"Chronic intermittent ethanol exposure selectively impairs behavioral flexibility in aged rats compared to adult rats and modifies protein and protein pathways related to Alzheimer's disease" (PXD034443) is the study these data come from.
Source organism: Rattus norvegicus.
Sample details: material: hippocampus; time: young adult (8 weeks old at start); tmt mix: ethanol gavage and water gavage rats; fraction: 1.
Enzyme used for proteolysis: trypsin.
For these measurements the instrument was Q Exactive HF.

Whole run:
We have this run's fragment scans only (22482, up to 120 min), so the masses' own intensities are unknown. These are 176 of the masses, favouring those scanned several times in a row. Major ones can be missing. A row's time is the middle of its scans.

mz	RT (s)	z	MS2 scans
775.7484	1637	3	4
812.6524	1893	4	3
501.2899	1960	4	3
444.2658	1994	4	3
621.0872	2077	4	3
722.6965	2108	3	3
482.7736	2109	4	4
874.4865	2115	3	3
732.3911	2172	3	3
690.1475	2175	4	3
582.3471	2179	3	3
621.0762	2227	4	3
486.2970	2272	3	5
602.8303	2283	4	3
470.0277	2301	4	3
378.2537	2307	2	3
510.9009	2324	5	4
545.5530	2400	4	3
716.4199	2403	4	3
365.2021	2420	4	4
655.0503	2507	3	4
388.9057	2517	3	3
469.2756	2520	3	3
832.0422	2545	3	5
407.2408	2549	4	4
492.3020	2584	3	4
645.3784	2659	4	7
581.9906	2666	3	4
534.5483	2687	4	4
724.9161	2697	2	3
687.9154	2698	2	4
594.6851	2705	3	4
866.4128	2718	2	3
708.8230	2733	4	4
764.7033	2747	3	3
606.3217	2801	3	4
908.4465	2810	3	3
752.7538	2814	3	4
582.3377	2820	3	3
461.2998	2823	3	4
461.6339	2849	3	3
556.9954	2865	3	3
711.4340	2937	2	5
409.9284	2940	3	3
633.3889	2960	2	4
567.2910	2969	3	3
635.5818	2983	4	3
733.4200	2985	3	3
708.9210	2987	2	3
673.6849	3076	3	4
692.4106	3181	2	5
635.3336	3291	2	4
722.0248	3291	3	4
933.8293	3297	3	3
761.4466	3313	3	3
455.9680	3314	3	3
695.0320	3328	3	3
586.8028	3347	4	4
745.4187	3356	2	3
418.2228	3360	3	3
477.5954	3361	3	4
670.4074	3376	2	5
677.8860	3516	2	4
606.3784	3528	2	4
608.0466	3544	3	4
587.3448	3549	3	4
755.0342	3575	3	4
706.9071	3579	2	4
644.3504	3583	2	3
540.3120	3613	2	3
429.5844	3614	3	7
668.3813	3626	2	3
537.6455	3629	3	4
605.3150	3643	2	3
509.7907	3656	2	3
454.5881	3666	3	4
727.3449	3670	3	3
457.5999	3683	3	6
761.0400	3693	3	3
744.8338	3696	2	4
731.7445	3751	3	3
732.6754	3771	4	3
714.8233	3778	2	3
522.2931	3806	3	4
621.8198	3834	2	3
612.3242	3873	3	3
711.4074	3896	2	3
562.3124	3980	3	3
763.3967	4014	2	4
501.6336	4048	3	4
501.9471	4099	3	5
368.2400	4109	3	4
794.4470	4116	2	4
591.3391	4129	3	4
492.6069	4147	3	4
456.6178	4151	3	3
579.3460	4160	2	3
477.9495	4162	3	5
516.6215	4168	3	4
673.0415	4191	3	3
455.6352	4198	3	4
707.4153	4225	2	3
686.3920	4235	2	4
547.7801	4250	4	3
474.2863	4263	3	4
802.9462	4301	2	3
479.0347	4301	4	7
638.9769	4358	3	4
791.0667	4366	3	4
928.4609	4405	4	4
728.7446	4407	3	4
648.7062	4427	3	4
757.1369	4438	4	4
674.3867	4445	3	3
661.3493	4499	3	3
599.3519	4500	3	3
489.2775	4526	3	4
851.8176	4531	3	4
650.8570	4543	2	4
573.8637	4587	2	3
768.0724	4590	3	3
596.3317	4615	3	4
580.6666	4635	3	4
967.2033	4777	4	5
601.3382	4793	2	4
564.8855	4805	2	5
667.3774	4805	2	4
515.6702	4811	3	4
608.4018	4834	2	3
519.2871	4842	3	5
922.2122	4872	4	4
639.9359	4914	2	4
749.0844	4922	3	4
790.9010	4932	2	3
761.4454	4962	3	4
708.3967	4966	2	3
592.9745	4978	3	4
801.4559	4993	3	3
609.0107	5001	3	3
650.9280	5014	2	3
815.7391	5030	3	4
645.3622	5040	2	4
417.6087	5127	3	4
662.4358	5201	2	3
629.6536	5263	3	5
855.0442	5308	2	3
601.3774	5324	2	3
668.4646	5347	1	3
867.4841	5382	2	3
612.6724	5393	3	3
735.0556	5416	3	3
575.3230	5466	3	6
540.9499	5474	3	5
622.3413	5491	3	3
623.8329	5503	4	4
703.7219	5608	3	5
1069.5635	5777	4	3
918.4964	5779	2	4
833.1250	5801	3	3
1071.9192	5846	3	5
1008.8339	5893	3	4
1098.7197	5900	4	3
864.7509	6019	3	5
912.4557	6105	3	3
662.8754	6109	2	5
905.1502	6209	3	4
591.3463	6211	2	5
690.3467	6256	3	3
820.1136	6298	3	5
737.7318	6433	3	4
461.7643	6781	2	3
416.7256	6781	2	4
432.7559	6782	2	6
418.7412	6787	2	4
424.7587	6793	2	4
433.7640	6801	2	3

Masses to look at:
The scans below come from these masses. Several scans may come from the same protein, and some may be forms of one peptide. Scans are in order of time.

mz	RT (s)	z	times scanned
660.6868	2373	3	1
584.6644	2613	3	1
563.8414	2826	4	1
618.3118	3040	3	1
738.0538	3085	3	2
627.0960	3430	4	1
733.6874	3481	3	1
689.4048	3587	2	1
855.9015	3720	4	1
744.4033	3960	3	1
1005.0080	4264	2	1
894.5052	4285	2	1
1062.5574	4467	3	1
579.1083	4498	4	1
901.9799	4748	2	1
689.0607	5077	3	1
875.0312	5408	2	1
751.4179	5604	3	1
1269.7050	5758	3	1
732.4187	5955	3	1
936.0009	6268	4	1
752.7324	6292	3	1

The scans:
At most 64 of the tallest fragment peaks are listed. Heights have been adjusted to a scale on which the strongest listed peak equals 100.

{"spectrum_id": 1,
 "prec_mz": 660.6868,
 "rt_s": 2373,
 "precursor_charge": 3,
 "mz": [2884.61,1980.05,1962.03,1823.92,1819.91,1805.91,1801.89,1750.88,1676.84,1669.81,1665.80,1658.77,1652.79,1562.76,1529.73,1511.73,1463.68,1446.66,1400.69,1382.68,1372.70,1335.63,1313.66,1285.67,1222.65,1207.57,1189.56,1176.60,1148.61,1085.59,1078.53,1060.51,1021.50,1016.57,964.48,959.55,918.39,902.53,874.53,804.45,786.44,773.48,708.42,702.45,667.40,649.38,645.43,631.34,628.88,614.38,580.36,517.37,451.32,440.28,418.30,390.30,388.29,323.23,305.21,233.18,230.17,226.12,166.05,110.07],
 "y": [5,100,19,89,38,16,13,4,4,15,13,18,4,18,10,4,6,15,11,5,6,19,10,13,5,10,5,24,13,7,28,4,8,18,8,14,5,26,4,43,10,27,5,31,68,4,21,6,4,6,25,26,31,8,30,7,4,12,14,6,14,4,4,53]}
Explained peaks: y(1) = 451.32, y(2) = 580.36, y(3) = 667.40, y(4) = 804.45, y(5) = 964.48, y(6) = 1021.50, y(7) = 1078.53, y(8) = 1207.57, y(10) = 1335.63, y(11) = 1463.68, y(12) = 1562.76, b(1) = 418.30, b(2) = 517.37, b(3) = 645.43, b(4) = 702.45, b(5) = 773.48, b(6) = 902.53, b(7) = 959.55, b(8) = 1016.57, b(9) = 1176.60, b(10) = 1313.66, b(11) = 1400.69, b(12) = 1529.73, y(3)-H2O = 649.38, y(4)-H2O = 786.44, y(7)-H2O = 1060.51, y(8)-H2O = 1189.56, y(11)-NH3 = 1446.66, b(11)-H2O = 1382.68, b(12)-H2O = 1511.73, a(1) = 390.30, a(6) = 874.53, a(9) = 1148.61, a(10) = 1285.67, a(11) = 1372.70, parent = 1980.05, immonium H = 110.07, cleaved tag = 305.21
Proposed peptide: [TMTpro]-LVQGAEGGC[Carbamidomethyl]HSEK[TMTpro] - 0.99

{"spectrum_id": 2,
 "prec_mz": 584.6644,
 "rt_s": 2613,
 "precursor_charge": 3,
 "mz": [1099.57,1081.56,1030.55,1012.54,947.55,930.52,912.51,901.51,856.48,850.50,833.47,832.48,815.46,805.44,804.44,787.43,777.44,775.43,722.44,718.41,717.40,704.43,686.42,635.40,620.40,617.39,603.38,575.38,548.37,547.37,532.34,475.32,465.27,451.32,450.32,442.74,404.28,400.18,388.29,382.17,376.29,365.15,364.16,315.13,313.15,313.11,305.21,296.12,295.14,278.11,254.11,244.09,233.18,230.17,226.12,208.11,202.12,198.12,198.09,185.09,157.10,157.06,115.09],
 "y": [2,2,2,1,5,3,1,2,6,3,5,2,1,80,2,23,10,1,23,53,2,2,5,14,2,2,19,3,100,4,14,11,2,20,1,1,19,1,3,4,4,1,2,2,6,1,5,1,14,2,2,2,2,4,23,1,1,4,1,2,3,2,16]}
Explained peaks: y(1) = 451.32, y(2) = 548.37, y(3) = 635.40, y(4) = 722.44, y(5) = 850.50, y(6) = 947.55, b(1) = 404.28, b(2) = 475.32, b(3) = 532.34, b(4) = 603.38, b(5) = 718.41, b(6) = 805.44, b(8) = 1030.55, y(3)-H2O = 617.39, y(4)-H2O = 704.43, y(5)-H2O = 832.48, y(5)-NH3 = 833.47, y(6)-NH3 = 930.52, y(6)-H2O 2+ = 465.27, b(6)-H2O = 787.43, b(8)-H2O = 1012.54, b(9)-H2O = 1099.57, a(1) = 376.29, a(4) = 575.38, a(6) = 777.44, internal SP-CO = 157.10, internal SP = 185.09, internal PQ-CO = 198.12, internal PQ = 226.12, internal GAD = 244.09, internal SPQ-H2O = 295.14, internal SPQ = 313.15, internal AGAD = 315.13, internal SPQS = 400.18, cleaved tag = 305.21
Proposed peptide: [TMTpro]-VAGADSPQSSPK[TMTpro] - 0.99

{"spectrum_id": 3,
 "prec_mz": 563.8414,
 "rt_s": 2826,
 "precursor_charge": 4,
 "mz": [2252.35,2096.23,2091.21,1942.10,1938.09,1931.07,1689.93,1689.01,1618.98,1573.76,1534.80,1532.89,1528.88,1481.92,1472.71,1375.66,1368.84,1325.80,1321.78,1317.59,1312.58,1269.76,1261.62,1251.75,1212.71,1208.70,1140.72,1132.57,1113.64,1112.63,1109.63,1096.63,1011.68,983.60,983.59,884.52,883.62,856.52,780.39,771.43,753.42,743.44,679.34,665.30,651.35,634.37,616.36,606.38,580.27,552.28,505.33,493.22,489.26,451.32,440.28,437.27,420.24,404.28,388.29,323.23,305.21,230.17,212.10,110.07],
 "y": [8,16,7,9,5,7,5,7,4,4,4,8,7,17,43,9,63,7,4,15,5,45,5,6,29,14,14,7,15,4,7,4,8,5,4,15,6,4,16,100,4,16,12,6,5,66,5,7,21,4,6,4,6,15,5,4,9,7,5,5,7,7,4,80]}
Explained peaks: y(1) = 451.32, y(2) = 883.62, y(3) = 1011.68, y(4) = 1140.72, y(5) = 1269.76, y(6) = 1368.84, y(7) = 1481.92, y(8) = 1618.98, b(1) = 404.28, b(2) = 505.33, b(3) = 634.37, b(4) = 771.43, b(5) = 884.52, b(6) = 983.59, b(7) = 1112.63, y(5)-H2O = 1251.75, b(3)-H2O = 616.36, b(4)-H2O = 753.42, a(3) = 606.38, a(4) = 743.44, a(5) = 856.52, parent = 2252.35, immonium H = 110.07, cleaved tag = 305.21
Proposed peptide: [TMTpro]-VTEHIVEEQK[TMTpro]K[TMTpro] - 0.99

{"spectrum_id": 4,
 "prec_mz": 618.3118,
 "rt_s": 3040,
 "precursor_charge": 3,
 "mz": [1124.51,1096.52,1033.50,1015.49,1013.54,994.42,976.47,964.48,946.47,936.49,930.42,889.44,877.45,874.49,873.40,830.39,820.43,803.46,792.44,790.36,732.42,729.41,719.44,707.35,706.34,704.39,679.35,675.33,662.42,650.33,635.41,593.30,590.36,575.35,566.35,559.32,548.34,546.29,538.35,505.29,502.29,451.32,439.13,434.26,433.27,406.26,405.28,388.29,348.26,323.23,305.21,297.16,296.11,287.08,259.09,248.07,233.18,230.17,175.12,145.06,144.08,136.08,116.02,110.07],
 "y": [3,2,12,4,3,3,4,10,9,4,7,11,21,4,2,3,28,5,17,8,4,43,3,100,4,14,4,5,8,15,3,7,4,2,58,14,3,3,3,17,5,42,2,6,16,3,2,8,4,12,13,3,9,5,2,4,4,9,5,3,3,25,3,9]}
Explained peaks: y(1) = 451.32, y(2) = 566.35, y(3) = 729.41, y(4) = 889.44, y(5) = 976.47, y(6) = 1033.50, b(1) = 433.27, b(2) = 593.30, b(3) = 650.33, b(4) = 707.35, b(5) = 820.43, b(6) = 877.45, b(7) = 964.48, b(8) = 1124.51, y(2)-H2O = 548.34, y(6)-H2O = 1015.49, b(7)-H2O = 946.47, a(1) = 405.28, a(4) = 679.35, a(5) = 792.44, a(7) = 936.49, a(8) = 1096.52, internal GS = 145.06, internal SC[Carbamidomethyl] = 248.07, internal C[Carbamidomethyl]YD = 439.13, immonium Y = 136.08, cleaved tag = 305.21
Proposed peptide: [TMTpro]-QC[Carbamidomethyl]GGLGSC[Carbamidomethyl]YDK[TMTpro] - 0.99
Looks chimeric with: [TMTpro]-EAINQGM[Oxidation]DEELER/3 at m/z 618.63, with y(1) = 175.12, b(2) = 505.29, y(4) = 546.29, y(5) = 675.33, b(4) = 732.42, y(6) = 790.36, y(8) = 994.42

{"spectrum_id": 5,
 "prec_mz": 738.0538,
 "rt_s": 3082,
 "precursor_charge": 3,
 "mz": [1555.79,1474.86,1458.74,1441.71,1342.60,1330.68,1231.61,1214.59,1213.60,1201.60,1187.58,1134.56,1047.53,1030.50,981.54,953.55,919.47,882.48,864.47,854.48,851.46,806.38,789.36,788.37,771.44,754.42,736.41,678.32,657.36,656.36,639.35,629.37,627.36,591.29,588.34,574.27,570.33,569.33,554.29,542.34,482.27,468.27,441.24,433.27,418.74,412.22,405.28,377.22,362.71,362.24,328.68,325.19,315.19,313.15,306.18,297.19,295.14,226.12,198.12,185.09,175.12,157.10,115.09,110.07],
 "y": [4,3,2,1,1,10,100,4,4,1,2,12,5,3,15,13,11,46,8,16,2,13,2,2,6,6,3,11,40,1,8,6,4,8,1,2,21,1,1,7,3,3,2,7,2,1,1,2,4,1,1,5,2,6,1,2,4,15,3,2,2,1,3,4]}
Explained peaks: y(1) = 175.12, y(5) = 591.29, y(6) = 678.32, y(7) = 806.38, y(8) = 919.47, y(9) = 1047.53, y(10) = 1134.56, y(11) = 1231.61, y(12) = 1330.68, y(13) = 1458.74, y(14) = 1555.79, b(1) = 362.24, b(2) = 433.27, b(3) = 570.33, b(4) = 657.36, b(5) = 754.42, b(6) = 882.48, b(7) = 981.54, y(5)-NH3 = 574.27, y(7)-H2O = 788.37, y(7)-NH3 = 789.36, y(9)-NH3 = 1030.50, y(11)-H2O = 1213.60, y(11)-NH3 = 1214.59, y(13)-NH3 = 1441.71, b(4)-H2O = 639.35, b(5)-H2O = 736.41, b(6)-H2O = 864.47, b(7)-H2O 2+ = 482.27, a(2) = 405.28, a(3) = 542.34, a(4) = 629.37, a(6) = 854.48, a(7) = 953.55, internal SP-CO = 157.10, internal SP = 185.09, internal PQ-CO = 198.12, internal PQ = 226.12, internal SPQ-H2O = 295.14, internal SPQ = 313.15, internal PQV = 325.19, internal SPQV = 412.22, internal PSQLQ = 554.29, immonium H = 110.07
Proposed peptide: [TMTpro]-GAHSPQVPSQLQSPMTSR - 0.99

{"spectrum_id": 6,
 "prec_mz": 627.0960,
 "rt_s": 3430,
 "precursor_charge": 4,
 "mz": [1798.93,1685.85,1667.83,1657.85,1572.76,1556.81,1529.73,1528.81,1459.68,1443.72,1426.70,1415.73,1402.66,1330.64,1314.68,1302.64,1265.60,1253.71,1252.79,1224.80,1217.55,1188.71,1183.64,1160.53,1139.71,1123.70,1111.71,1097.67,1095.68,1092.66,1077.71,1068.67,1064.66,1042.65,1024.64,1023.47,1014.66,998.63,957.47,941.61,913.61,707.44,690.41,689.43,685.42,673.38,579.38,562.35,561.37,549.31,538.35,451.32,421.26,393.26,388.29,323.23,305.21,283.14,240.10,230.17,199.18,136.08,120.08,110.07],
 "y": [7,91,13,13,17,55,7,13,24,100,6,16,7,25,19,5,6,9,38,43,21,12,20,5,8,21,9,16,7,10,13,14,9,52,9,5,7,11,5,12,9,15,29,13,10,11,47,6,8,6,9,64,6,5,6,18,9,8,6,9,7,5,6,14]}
Explained peaks: y(1) = 451.32, y(2) = 579.38, y(3) = 707.44, b(8) = 1183.64, b(9) = 1314.68, b(10) = 1443.72, b(11) = 1556.81, b(12) = 1685.85, b(13) = 1798.93, y(2)-H2O = 561.37, y(2)-NH3 = 562.35, y(3)-H2O = 689.43, y(3)-NH3 = 690.41, b(10)-NH3 = 1426.70, b(12)-H2O = 1667.83, a(10) = 1415.73, a(11) = 1528.81, a(12) = 1657.85, immonium H = 110.07, cleaved tag = 305.21
Proposed peptide: [TMTpro]-LLGHQQSDMELEIQQK[TMTpro] - 0.99

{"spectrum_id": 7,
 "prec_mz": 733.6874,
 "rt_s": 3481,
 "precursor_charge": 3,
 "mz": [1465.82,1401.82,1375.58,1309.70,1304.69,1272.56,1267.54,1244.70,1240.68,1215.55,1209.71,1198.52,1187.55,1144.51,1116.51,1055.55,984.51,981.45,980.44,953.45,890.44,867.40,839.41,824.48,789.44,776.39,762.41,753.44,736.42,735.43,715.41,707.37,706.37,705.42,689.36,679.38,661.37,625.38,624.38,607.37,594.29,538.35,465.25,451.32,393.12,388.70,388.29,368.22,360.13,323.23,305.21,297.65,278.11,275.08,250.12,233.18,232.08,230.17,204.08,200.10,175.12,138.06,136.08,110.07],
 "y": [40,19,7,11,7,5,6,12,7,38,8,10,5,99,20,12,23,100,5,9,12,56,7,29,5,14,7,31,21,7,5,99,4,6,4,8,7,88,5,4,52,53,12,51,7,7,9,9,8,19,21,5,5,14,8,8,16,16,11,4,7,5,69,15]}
Explained peaks: y(1) = 451.32, y(2) = 538.35, y(3) = 625.38, y(4) = 753.44, y(5) = 824.48, y(6) = 984.51, y(7) = 1055.55, b(1) = 465.25, b(2) = 594.29, b(3) = 707.37, b(4) = 867.40, b(5) = 981.45, b(6) = 1144.51, b(7) = 1215.55, b(8) = 1375.58, y(3)-H2O = 607.37, y(4)-H2O = 735.43, y(4)-NH3 = 736.42, y(4)-H2O 2+ = 368.22, b(3)-H2O = 689.36, b(7)-NH3 = 1198.52, a(3) = 679.38, a(4) = 839.41, a(5) = 953.45, a(6) = 1116.51, a(7) = 1187.55, internal AQ = 200.10, internal AC[Carbamidomethyl]-CO = 204.08, internal AC[Carbamidomethyl] = 232.08, internal NY-CO = 250.12, internal C[Carbamidomethyl]N = 275.08, internal NY = 278.11, internal C[Carbamidomethyl]AQ = 360.13, immonium Y = 136.08, cleaved tag = 305.21
Proposed peptide: [TMTpro]-C[Carbamidomethyl]ELC[Carbamidomethyl]NYAC[Carbamidomethyl]AQSSK[TMTpro] - 0.99

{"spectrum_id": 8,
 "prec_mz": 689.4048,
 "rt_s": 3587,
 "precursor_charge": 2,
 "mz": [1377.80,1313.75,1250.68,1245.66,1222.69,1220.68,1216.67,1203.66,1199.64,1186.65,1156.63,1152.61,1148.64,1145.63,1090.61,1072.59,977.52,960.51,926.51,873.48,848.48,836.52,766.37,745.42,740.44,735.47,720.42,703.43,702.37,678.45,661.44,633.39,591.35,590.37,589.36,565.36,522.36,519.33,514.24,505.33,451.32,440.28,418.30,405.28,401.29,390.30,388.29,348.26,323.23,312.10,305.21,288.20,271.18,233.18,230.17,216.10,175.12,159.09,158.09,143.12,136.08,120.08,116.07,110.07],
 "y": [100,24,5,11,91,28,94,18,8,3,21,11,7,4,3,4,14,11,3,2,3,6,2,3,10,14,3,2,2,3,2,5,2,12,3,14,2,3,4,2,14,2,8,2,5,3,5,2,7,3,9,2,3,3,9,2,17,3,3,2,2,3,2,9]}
Explained peaks: y(1) = 175.12, y(2) = 288.20, y(3) = 401.29, y(6) = 745.42, y(7) = 873.48, y(8) = 960.51, b(1) = 418.30, b(2) = 505.33, b(3) = 633.39, b(4) = 720.42, b(5) = 848.48, b(6) = 977.52, b(7) = 1090.61, y(1)-NH3 = 158.09, y(2)-NH3 = 271.18, b(7)-H2O = 1072.59, a(1) = 390.30, parent = 1377.80, cleaved tag = 305.21
Proposed peptide: [TMTpro]-LSQSQEILR - 0.90

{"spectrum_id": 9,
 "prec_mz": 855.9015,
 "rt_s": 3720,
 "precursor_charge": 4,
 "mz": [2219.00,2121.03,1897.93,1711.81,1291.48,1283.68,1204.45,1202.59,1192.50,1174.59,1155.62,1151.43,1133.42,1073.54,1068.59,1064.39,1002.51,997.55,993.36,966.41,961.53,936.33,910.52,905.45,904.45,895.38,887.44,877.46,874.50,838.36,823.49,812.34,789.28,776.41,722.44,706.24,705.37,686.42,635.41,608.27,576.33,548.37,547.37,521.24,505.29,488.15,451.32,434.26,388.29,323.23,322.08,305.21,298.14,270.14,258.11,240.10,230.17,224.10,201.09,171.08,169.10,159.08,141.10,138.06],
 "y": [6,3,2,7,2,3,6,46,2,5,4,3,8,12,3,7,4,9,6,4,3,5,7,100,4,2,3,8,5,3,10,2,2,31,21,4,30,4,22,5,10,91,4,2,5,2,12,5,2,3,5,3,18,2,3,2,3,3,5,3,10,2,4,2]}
Explained peaks: y(1) = 451.32, y(2) = 548.37, y(3) = 635.41, y(4) = 722.44, y(5) = 823.49, y(6) = 910.52, y(7) = 997.55, y(8) = 1068.59, y(9) = 1155.62, y(11) = 1283.68, y(17) = 1897.93, y(20) = 2219.00, b(1) = 434.26, b(2) = 505.29, b(3) = 576.33, b(4) = 705.37, b(5) = 776.41, b(6) = 905.45, b(7) = 1002.51, b(8) = 1073.54, b(9) = 1202.59, y(20)-H3PO4 = 2121.03, b(6)-H2O = 887.44, a(6) = 877.46, a(9) = 1174.59, internal PA-CO = 141.10, internal SA = 159.08, internal PA = 169.10, internal AE = 201.09, internal EGA-H2O = 240.10, internal EGA = 258.11, internal AEP = 298.14, internal PGS[Phospho] = 322.08, cleaved tag = 305.21
Proposed peptide: [TMTpro]-EAAEAEPAEPGS[Phospho]PSAETEGASASSTSSPK[TMTpro] - 0.90; [TMTpro]-EAAEAEPAEPGSPS[Phospho]AETEGASASSTSSPK[TMTpro] - 0.05
Positional isomers that this scan does not fully resolve.

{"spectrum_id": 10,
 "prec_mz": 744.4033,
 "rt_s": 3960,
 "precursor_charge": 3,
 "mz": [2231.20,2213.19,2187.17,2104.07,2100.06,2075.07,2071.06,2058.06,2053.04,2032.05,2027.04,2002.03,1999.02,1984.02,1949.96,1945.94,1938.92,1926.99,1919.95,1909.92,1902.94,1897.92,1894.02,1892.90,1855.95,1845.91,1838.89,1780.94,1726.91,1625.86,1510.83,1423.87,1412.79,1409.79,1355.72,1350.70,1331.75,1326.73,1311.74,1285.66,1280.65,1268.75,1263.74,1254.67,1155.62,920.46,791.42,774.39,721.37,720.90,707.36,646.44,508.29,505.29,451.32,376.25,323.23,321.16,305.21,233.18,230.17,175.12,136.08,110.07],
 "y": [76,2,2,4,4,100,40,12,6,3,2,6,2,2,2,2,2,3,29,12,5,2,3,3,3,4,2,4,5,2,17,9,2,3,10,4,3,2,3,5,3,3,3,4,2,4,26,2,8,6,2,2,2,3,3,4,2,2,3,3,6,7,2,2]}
Explained peaks: y(1) = 175.12, y(4) = 508.29, y(6) = 791.42, y(7) = 920.46, y(9) = 1409.79, y(10) = 1510.83, y(11) = 1625.86, y(12) = 1726.91, y(13) = 1855.95, b(1) = 376.25, b(2) = 505.29, b(4) = 721.37, b(7) = 1311.74, b(8) 2+ = 720.90, b(11) = 1780.94, b(12) = 1894.02, y(2)-NH3 = 321.16, y(6)-NH3 = 774.39, parent = 2231.20, immonium Y = 136.08, cleaved tag = 305.21
Proposed peptide: [TMTpro]-AETDTGK[TMTpro]EPWGLYR - 0.99

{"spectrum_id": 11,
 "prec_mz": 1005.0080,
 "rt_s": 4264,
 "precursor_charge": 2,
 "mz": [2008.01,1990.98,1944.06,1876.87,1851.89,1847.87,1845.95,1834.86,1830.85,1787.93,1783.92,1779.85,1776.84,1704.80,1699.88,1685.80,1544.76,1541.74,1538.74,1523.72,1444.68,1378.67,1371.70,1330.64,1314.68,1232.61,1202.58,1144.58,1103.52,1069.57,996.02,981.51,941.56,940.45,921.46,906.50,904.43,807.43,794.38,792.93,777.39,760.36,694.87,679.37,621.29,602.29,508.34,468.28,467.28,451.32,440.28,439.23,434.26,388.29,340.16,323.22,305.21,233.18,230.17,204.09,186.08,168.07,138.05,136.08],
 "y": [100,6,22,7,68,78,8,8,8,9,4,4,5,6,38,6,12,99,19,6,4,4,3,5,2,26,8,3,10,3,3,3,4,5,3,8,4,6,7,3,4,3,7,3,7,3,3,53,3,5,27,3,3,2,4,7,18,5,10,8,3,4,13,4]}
Explained peaks: y(5) = 621.29, y(6) = 777.39, y(7) = 940.45, y(8) = 1103.52, y(9) = 1202.58, y(10) = 1330.64, y(11) = 1444.68, y(12) = 1541.74, b(1) = 468.28, b(3) = 679.37, b(4) = 807.43, b(5) = 906.50, b(6) = 1069.57, b(8) 2+ = 694.87, b(10) 2+ = 792.93, b(11) = 1699.88, y(6)-NH3 = 760.36, y(12)-H2O = 1523.72, b(8)-NH3 = 1371.70, a(1) = 440.28, internal PNQ = 340.16, internal PNQV = 439.23, internal PNQVY = 602.29, immonium Y = 136.08, cleaved tag = 305.21
Proposed peptide: [TMTpro]-YPNQVYYRPVDQY - 0.99

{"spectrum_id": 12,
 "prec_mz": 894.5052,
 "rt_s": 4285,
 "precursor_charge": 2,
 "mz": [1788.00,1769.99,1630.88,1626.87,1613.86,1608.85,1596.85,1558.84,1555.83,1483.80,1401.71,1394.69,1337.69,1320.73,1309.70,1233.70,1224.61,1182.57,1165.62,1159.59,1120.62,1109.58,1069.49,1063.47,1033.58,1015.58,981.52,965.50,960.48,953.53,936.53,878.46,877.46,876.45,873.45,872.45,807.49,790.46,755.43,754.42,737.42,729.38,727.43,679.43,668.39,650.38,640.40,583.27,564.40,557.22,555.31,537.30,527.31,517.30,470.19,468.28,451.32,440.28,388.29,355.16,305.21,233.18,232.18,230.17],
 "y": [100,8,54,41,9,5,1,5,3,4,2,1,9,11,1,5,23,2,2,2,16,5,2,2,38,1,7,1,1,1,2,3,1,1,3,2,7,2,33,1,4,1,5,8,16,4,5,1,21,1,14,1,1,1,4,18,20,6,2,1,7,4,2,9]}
Explained peaks: y(1) = 451.32, y(2) = 564.40, y(3) = 679.43, y(4) = 807.49, y(5) = 936.53, y(6) = 1033.58, y(6) 2+ = 517.30, y(7) = 1120.62, y(8) = 1233.70, y(9) = 1320.73, b(1) = 468.28, b(2) = 555.31, b(3) = 668.39, b(4) = 755.43, b(6) = 981.52, b(7) = 1109.58, b(8) = 1224.61, b(9) = 1337.69, y(4)-NH3 = 790.46, y(6)-H2O = 1015.58, b(2)-H2O = 537.30, b(3)-H2O = 650.38, b(4)-H2O = 737.42, a(1) = 440.28, a(2) = 527.31, a(3) = 640.40, a(4) = 727.43, a(6) = 953.53, a(9) = 1309.70, parent = 1788.00, internal PEQ = 355.16, internal PEQD = 470.19, internal PEQDI = 583.27, cleaved tag = 305.21
Proposed peptide: [TMTpro]-YSLSPEQDIK[TMTpro] - 0.99

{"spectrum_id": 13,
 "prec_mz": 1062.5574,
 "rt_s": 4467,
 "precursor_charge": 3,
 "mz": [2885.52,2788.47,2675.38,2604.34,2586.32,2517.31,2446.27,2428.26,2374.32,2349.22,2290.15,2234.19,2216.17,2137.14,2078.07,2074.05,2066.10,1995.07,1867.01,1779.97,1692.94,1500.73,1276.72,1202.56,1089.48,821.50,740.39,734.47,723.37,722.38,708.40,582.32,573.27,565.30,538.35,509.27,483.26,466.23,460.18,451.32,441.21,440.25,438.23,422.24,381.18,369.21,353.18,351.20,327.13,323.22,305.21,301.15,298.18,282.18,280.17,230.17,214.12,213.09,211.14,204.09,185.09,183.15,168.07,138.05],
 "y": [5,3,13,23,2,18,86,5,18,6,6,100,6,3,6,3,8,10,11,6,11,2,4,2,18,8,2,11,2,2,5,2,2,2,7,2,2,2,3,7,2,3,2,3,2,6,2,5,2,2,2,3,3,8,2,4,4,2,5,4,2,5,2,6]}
Explained peaks: y(1) = 451.32, y(2) = 538.35, y(4) = 734.47, y(5) = 821.50, y(9) = 1276.72, y(12) = 1692.94, y(13) = 1779.97, y(14) = 1867.01, y(15) = 1995.07, y(16) = 2066.10, y(17) = 2137.14, y(18) = 2234.19, y(19) = 2349.22, y(20) = 2446.27, y(21) = 2517.31, y(22) = 2604.34, y(23) = 2675.38, y(24) = 2788.47, y(25) = 2885.52, b(2) = 214.12, b(3) = 301.15, b(6) = 582.32, b(8) = 740.39, y(10)-NH3 2+ = 708.40, y(18)-H2O = 2216.17, y(20)-H2O = 2428.26, y(22)-H2O = 2586.32, b(4)-NH3 = 381.18, b(6)-NH3 = 565.30, b(8)-H2O = 722.38, b(8)-NH3 = 723.37, internal PL-CO = 183.15, internal SP = 185.09, internal PL = 211.14, internal PD = 213.09, internal SPL-H2O = 280.17, internal PLA = 282.18, internal SPL = 298.18, internal SPLA = 369.21, internal PLASA = 440.25, cleaved tag = 305.21
Proposed peptide: VNSPLASAPDPAAQSSPYRPQMVSPVSK[TMTpro] - 0.99

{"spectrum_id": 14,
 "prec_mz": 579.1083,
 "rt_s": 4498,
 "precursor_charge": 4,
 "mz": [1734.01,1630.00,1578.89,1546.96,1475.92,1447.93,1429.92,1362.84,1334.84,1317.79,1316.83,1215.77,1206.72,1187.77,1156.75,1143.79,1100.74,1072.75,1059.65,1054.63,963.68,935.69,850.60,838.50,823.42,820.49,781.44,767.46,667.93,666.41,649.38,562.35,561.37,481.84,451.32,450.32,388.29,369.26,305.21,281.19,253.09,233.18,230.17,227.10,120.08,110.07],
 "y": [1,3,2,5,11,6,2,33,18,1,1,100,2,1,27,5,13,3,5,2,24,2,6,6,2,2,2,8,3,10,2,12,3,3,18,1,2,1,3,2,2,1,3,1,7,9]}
Explained peaks: y(1) = 451.32, y(3) = 666.41, y(4) = 767.46, y(5) = 838.50, b(1) 2+ = 369.26, b(2) = 850.60, b(3) = 963.68, b(4) = 1100.74, b(5) = 1215.77, b(6) = 1362.84, b(7) = 1475.92, b(8) = 1546.96, y(2)-H2O = 561.37, y(2)-NH3 = 562.35, y(3)-NH3 = 649.38, y(5)-H2O = 820.49, b(9)-H2O = 1630.00, a(3) = 935.69, a(4) = 1072.75, a(5) = 1187.77, a(6) = 1334.84, a(7) = 1447.93, internal HN[Deamidated] = 253.09, immonium H = 110.07, immonium F = 120.08, cleaved tag = 305.21
Proposed peptide: [TMTpro]-K[TMTpro]LLHN[Deamidated]FLATSQK[TMTpro] - 0.99

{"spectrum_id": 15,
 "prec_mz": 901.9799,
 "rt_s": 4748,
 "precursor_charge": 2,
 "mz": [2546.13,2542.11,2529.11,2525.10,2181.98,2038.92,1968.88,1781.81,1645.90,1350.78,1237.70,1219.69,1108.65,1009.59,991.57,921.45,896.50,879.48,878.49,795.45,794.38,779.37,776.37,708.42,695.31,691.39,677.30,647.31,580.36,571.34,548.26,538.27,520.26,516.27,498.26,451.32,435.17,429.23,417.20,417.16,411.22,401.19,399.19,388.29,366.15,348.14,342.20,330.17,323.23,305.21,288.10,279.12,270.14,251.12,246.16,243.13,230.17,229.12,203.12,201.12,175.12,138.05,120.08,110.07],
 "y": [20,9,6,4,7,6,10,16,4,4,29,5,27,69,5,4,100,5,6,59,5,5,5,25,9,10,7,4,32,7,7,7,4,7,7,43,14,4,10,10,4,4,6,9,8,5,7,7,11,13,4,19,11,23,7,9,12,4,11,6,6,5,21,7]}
Explained peaks: y(1) = 451.32, y(2) = 580.36, y(3) = 708.42, y(4) = 795.45, y(5) = 896.50, y(6) = 1009.59, y(7) = 1108.65, y(8) = 1237.70, y(9) = 1350.78, b(2) = 279.12, b(3) = 366.15, b(6) = 695.31, b(7) = 794.38, y(3)-NH3 = 691.39, y(5)-H2O = 878.49, y(5)-NH3 = 879.48, y(6)-H2O = 991.57, y(8)-H2O = 1219.69, b(3)-H2O = 348.14, b(4)-H2O = 435.17, b(5)-H2O = 548.26, b(6)-H2O = 677.30, b(7)-H2O = 776.37, a(2) = 251.12, internal SI = 201.12, internal EV = 229.12, internal IE = 243.13, internal SIE = 330.17, internal IEV = 342.20, internal SSIE = 417.20, internal SIEV = 429.23, immonium F = 120.08, cleaved tag = 305.21
Proposed peptide: FMSSIEVITSQEK[TMTpro] - 0.99

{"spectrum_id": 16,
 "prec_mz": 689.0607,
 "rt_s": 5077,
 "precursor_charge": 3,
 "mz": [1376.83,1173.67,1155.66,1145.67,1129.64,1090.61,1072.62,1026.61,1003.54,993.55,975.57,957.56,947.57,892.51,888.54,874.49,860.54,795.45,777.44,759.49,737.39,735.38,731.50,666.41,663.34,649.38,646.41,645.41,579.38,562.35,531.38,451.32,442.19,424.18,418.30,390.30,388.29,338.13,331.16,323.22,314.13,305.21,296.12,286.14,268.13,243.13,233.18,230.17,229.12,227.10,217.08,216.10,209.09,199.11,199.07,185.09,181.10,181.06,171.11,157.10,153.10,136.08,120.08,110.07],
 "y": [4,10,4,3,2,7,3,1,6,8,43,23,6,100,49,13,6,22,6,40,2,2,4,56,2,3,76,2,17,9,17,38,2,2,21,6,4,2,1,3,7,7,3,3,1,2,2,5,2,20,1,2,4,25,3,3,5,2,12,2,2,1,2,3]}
Explained peaks: y(1) = 451.32, y(2) = 579.38, y(3) = 666.41, y(4) = 795.45, y(5) = 892.51, y(6) = 993.55, y(7) = 1090.61, b(1) = 418.30, b(2) = 531.38, b(3) = 646.41, b(4) = 759.49, b(5) = 888.54, b(6) = 975.57, b(7) = 1072.62, b(8) = 1173.67, y(2)-NH3 = 562.35, y(3)-NH3 = 649.38, y(4)-H2O = 777.44, y(5)-H2O = 874.49, b(6)-H2O = 957.56, b(8)-H2O = 1155.66, a(1) = 390.30, a(4) = 731.50, a(5) = 860.54, a(6) = 947.57, a(8) = 1145.67, internal SP-CO = 157.10, internal PT-CO = 171.11, internal PT-H2O = 181.10, internal SP = 185.09, internal ES-H2O = 199.07, internal PT = 199.11, internal PE-H2O = 209.09, internal SQ = 216.10, internal ES = 217.08, internal PE = 227.10, internal ID = 229.12, internal LE = 243.13, internal SPT-H2O = 268.13, internal SPT = 286.14, internal ESP-H2O = 296.12, internal ESP = 314.13, internal PESQ = 442.19, cleaved tag = 305.21
Proposed peptide: [TMTpro]-LIDLESPTPESQK[TMTpro] - 0.99

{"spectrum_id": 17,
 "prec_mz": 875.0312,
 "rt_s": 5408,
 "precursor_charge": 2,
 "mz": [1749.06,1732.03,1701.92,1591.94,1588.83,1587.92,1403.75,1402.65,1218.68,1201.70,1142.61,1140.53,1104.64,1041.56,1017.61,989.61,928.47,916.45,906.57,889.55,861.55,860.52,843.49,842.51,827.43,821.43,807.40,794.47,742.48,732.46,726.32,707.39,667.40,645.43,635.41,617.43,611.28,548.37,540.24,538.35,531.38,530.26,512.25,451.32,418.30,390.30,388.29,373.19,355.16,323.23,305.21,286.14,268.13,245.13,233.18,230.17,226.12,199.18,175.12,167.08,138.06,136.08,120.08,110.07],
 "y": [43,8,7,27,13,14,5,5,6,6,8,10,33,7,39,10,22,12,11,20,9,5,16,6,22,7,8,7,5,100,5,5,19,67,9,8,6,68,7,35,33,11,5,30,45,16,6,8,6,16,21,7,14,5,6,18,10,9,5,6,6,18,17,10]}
Explained peaks: y(1) = 451.32, y(2) = 548.37, y(3) = 635.41, y(4) = 732.46, y(5) = 860.52, y(7) = 1104.64, y(8) = 1218.68, b(1) = 418.30, b(2) = 531.38, b(3) = 645.43, b(4) = 742.48, b(5) = 889.55, b(6) = 1017.61, b(8) = 1201.70, y(5)-H2O = 842.51, y(5)-NH3 = 843.49, a(1) = 390.30, a(3) = 617.43, a(5) = 861.55, a(6) = 989.61, parent = 1749.06, internal QP = 226.12, internal PF = 245.13, internal PFQ = 373.19, immonium F = 120.08, cleaved tag = 305.21
Proposed peptide: [TMTpro]-LLNPFQPSPK[TMTpro] - 0.99

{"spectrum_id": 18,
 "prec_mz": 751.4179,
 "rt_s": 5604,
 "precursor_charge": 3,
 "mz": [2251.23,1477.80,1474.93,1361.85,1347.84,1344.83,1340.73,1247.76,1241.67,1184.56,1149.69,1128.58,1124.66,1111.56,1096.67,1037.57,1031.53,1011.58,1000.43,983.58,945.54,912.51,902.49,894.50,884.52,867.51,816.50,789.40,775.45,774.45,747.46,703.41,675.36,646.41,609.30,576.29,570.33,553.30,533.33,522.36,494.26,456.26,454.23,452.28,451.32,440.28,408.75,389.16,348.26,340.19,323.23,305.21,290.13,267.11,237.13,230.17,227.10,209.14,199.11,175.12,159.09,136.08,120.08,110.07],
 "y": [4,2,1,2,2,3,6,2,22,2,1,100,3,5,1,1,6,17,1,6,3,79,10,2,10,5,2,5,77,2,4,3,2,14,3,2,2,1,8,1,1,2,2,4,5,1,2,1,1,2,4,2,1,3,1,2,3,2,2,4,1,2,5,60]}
Explained peaks: y(1) = 175.12, y(4) = 576.29, y(5) = 675.36, y(6) = 789.40, y(7) = 902.49, y(8) = 1031.53, y(9) = 1128.58, y(10) = 1241.67, y(11) = 1340.73, y(12) = 1477.80, b(2) = 533.33, b(3) = 646.41, b(4) = 775.45, b(5) = 912.51, b(6) = 1011.58, b(7) = 1124.66, y(9)-NH3 = 1111.56, b(5)-H2O = 894.50, a(4) = 747.46, a(5) = 884.52, a(6) = 983.58, a(7) = 1096.67, internal PE-CO = 199.11, internal HV-CO = 209.14, internal PE = 227.10, internal HV = 237.13, internal EH = 267.11, internal IPE = 340.19, internal PELN = 454.23, internal PELNV = 553.30, immonium H = 110.07, cleaved tag = 305.21
Proposed peptide: [TMTpro]-EVLEHVIPELNVQC[Carbamidomethyl]LR - 0.99

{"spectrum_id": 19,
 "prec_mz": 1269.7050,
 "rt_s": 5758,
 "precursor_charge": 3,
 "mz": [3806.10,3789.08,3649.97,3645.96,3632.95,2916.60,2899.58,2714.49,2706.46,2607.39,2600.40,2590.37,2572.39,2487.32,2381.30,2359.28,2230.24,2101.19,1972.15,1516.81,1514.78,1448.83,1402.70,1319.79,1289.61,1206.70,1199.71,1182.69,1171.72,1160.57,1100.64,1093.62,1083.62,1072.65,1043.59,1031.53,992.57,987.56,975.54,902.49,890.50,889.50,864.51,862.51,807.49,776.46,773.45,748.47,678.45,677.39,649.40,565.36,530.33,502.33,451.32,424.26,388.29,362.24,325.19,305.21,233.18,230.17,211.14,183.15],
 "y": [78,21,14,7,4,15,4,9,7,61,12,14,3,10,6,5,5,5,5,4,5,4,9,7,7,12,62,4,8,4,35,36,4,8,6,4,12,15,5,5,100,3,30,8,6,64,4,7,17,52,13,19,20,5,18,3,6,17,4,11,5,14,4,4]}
Explained peaks: y(1) = 451.32, y(2) = 565.36, y(3) = 678.45, y(4) = 807.49, y(5) = 864.51, y(6) = 992.57, y(7) = 1093.62, y(8) = 1206.70, y(9) = 1319.79, y(10) = 1448.83, b(1) = 362.24, b(3) = 530.33, b(4) = 677.39, b(5) = 776.46, b(6) = 890.50, b(7) = 987.56, b(8) = 1100.64, b(9) = 1199.71, b(13) = 1972.15, b(14) = 2101.19, b(15) = 2230.24, b(16) = 2359.28, b(19) = 2714.49, y(6)-NH3 = 975.54, y(17)-H2O = 2590.37, y(20)-H2O = 2899.58, b(8)-NH3 = 1083.62, b(9)-NH3 = 1182.69, a(3) = 502.33, a(4) = 649.40, a(5) = 748.47, a(6) = 862.51, a(8) = 1072.65, a(9) = 1171.72, internal PL-CO = 183.15, internal PL = 211.14, internal NPL = 325.19, internal VNPL = 424.26, internal PENK[TMTpro] = 773.45, internal PENK[TMTpro]E = 902.49, internal PENK[TMTpro]EE = 1031.53, cleaved tag = 305.21
Proposed peptide: [TMTpro]-GPAFVNPLVPENK[TMTpro]EEEELITQGELNK[TMTpro] - 0.99

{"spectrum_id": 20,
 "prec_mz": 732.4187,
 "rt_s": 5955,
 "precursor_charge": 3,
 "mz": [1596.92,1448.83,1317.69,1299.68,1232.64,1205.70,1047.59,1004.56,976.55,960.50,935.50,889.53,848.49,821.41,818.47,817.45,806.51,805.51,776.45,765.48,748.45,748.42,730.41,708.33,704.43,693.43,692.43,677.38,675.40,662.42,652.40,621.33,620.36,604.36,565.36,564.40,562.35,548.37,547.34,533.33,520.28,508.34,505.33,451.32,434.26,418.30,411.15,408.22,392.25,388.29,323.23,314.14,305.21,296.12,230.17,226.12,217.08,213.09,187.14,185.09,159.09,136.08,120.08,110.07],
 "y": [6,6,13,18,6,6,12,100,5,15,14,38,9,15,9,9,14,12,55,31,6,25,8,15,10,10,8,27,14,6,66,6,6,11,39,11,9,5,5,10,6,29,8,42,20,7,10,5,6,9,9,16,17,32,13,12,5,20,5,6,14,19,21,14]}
Explained peaks: y(1) = 451.32, y(2) = 508.34, y(3) = 565.36, y(4) = 652.40, y(5) = 765.48, y(13) 2+ = 817.45, b(1) = 392.25, b(2) = 505.33, b(3) = 562.35, b(4) = 677.38, b(5) = 776.45, b(6) = 889.53, b(7) = 1004.56, b(10) = 1317.69, y(5)-NH3 = 748.45, b(10)-H2O = 1299.68, internal DP-CO = 185.09, internal DP = 213.09, internal DT = 217.08, internal PDT-H2O = 296.12, internal PDT = 314.14, cleaved tag = 305.21
Proposed peptide: [TMTpro]-SLGN[Deamidated]VIDPDTIISGGK[TMTpro] - 0.99

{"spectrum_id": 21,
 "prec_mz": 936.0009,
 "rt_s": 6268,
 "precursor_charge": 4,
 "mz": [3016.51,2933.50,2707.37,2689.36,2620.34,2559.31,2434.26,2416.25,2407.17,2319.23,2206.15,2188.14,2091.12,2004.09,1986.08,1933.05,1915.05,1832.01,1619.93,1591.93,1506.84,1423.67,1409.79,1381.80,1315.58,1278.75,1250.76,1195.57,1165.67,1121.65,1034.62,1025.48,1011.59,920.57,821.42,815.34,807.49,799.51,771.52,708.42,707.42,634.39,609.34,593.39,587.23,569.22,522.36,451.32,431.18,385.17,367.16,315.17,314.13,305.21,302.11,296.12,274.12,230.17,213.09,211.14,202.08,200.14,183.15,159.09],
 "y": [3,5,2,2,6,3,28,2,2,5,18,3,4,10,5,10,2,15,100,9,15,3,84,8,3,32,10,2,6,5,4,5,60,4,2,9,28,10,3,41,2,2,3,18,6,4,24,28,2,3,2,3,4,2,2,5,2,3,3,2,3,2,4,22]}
Explained peaks: y(1) = 451.32, y(2) = 522.36, y(3) = 593.39, y(4) = 708.42, y(5) = 807.49, y(6) = 920.57, y(7) = 1034.62, y(8) = 1121.65, b(4) = 799.51, b(6) = 1011.59, b(8) = 1165.67, b(9) = 1278.75, b(10) = 1409.79, b(11) = 1506.84, b(12) = 1619.93, b(14) = 1832.01, b(15) = 1933.05, b(16) = 2004.09, b(17) = 2091.12, b(18) = 2206.15, b(19) = 2319.23, b(20) = 2434.26, b(21) = 2620.34, b(22) = 2707.37, y(21)-NH3 = 2559.31, b(15)-H2O = 1915.05, b(16)-H2O = 1986.08, b(18)-H2O = 2188.14, b(20)-H2O = 2416.25, b(22)-H2O = 2689.36, a(4) = 771.52, a(9) = 1250.76, a(10) = 1381.80, a(12) = 1591.93, internal PI-CO = 183.15, internal SN = 202.08, internal PI = 211.14, internal PD = 213.09, internal WS = 274.12, internal PDT-H2O = 296.12, internal DW = 302.11, internal PDT = 314.13, internal SNL = 315.17, internal PDPG = 367.16, internal PDTA = 385.17, internal SDLD = 431.18, internal PDTASD = 587.23, internal PGLMPL = 609.34, immonium W = 159.09, cleaved tag = 305.21
Proposed peptide: [TMTpro]-RQPIPDPGLMPLPDTASDLDWSNLVDAAK[TMTpro] - 0.99

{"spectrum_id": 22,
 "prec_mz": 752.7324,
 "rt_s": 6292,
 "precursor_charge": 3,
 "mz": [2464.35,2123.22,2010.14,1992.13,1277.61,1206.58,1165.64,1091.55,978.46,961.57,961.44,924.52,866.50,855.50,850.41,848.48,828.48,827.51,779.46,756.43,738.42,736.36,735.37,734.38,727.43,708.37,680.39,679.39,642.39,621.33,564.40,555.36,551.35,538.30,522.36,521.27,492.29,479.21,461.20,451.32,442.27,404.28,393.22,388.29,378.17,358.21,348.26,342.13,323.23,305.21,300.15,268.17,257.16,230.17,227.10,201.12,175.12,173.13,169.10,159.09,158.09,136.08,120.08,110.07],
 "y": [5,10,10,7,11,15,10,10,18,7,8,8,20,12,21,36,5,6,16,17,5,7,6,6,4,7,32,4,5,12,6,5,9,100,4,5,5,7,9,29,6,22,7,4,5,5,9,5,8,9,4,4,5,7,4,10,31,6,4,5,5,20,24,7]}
Explained peaks: y(1) = 175.12, y(3) = 393.22, y(4) = 492.29, y(5) = 621.33, y(6) = 736.36, y(7) = 850.41, y(8) = 978.46, y(9) = 1091.55, y(10) = 1206.58, y(11) = 1277.61, b(1) = 404.28, b(2) = 551.35, b(3) = 680.39, b(4) = 779.46, b(5) = 866.50, b(8) = 1165.64, y(1)-NH3 = 158.09, y(8)-NH3 = 961.44, b(5)-H2O = 848.48, b(6)-H2O = 961.57, internal SL-CO = 173.13, internal SL = 201.12, internal LAD = 300.15, immonium F = 120.08, cleaved tag = 305.21
Proposed peptide: [TMTpro]-VFEVSLADLQNDEVAFR - 0.99

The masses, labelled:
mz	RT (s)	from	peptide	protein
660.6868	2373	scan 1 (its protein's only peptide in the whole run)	[TMTpro]-LVQGAEGGC[Carbamidomethyl]HSEK[TMTpro]	Hid1 (rests on one peptide)
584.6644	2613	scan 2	[TMTpro]-VAGADSPQSSPK[TMTpro]	Iars2
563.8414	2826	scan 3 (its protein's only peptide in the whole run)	[TMTpro]-VTEHIVEEQK[TMTpro]K[TMTpro]	Ttc3 (rests on one peptide)
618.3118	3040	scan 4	[TMTpro]-QC[Carbamidomethyl]GGLGSC[Carbamidomethyl]YDK[TMTpro]	Bcl11b
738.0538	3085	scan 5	[TMTpro]-GAHSPQVPSQLQSPMTSR	a variant or close relative of Sipa1l1
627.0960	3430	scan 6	[TMTpro]-LLGHQQSDMELEIQQK[TMTpro]	Iars2
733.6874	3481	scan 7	[TMTpro]-C[Carbamidomethyl]ELC[Carbamidomethyl]NYAC[Carbamidomethyl]AQSSK[TMTpro]	Bcl11b
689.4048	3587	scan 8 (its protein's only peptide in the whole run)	[TMTpro]-LSQSQEILR	Atp6v0a2 (rests on one peptide)
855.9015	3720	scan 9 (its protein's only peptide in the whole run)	[TMTpro]-EAAEAEPAEPGS[Phospho]PSAETEGASASSTSSPK[TMTpro] (site uncertain)	Marcks (rests on one peptide)
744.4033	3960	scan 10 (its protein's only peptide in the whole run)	[TMTpro]-AETDTGK[TMTpro]EPWGLYR	Sars2 (rests on one peptide)
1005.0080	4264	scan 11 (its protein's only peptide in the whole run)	[TMTpro]-YPNQVYYRPVDQY	Prnp (rests on one peptide)
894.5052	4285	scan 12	[TMTpro]-YSLSPEQDIK[TMTpro]	Acot9
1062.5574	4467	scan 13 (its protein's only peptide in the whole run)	VNSPLASAPDPAAQSSPYRPQMVSPVSK[TMTpro]	Tmed8 (rests on one peptide)
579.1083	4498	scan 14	[TMTpro]-K[TMTpro]LLHN[Deamidated]FLATSQK[TMTpro]	Acot9
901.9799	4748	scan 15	FMSSIEVITSQEK[TMTpro]	Slc8a1
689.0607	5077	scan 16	[TMTpro]-LIDLESPTPESQK[TMTpro]	Sipa1l1
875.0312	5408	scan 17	[TMTpro]-LLNPFQPSPK[TMTpro]	Bcl11b
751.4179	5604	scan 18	[TMTpro]-EVLEHVIPELNVQC[Carbamidomethyl]LR	Sipa1l1
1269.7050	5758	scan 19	[TMTpro]-GPAFVNPLVPENK[TMTpro]EEEELITQGELNK[TMTpro]	Acot9
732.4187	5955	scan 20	[TMTpro]-SLGN[Deamidated]VIDPDTIISGGK[TMTpro]	Iars2
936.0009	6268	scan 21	[TMTpro]-RQPIPDPGLMPLPDTASDLDWSNLVDAAK[TMTpro]	Sipa1l1
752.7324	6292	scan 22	[TMTpro]-VFEVSLADLQNDEVAFR	Rps3a

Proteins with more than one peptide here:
- Scans 2, 6 and 20: 3 peptides of Isoleucine--tRNA ligase, mitochondrial (Iars2, A0A0G2K261). These scans cover residues 45-56, 75-90 and 668-683 of its 986 residues.
- Scans 4, 7 and 17: 3 peptides of BCL11 transcription factor B (Bcl11b, A0A0G2JTB3). These scans cover residues 121-131, 428-437 and 853-865 of its 921 residues.
- Scans 5, 16, 18 and 21: 4 peptides of Signal-induced proliferation-associated 1-like protein 1 (Sipa1l1, O35412) or of its close relatives.
- Scans 12, 14 and 19: 3 peptides of Acyl-CoA thioesterase 9 (Acot9, F7ETS0). These scans cover residues 64-75, 156-165 and 218-243 of its 445 residues.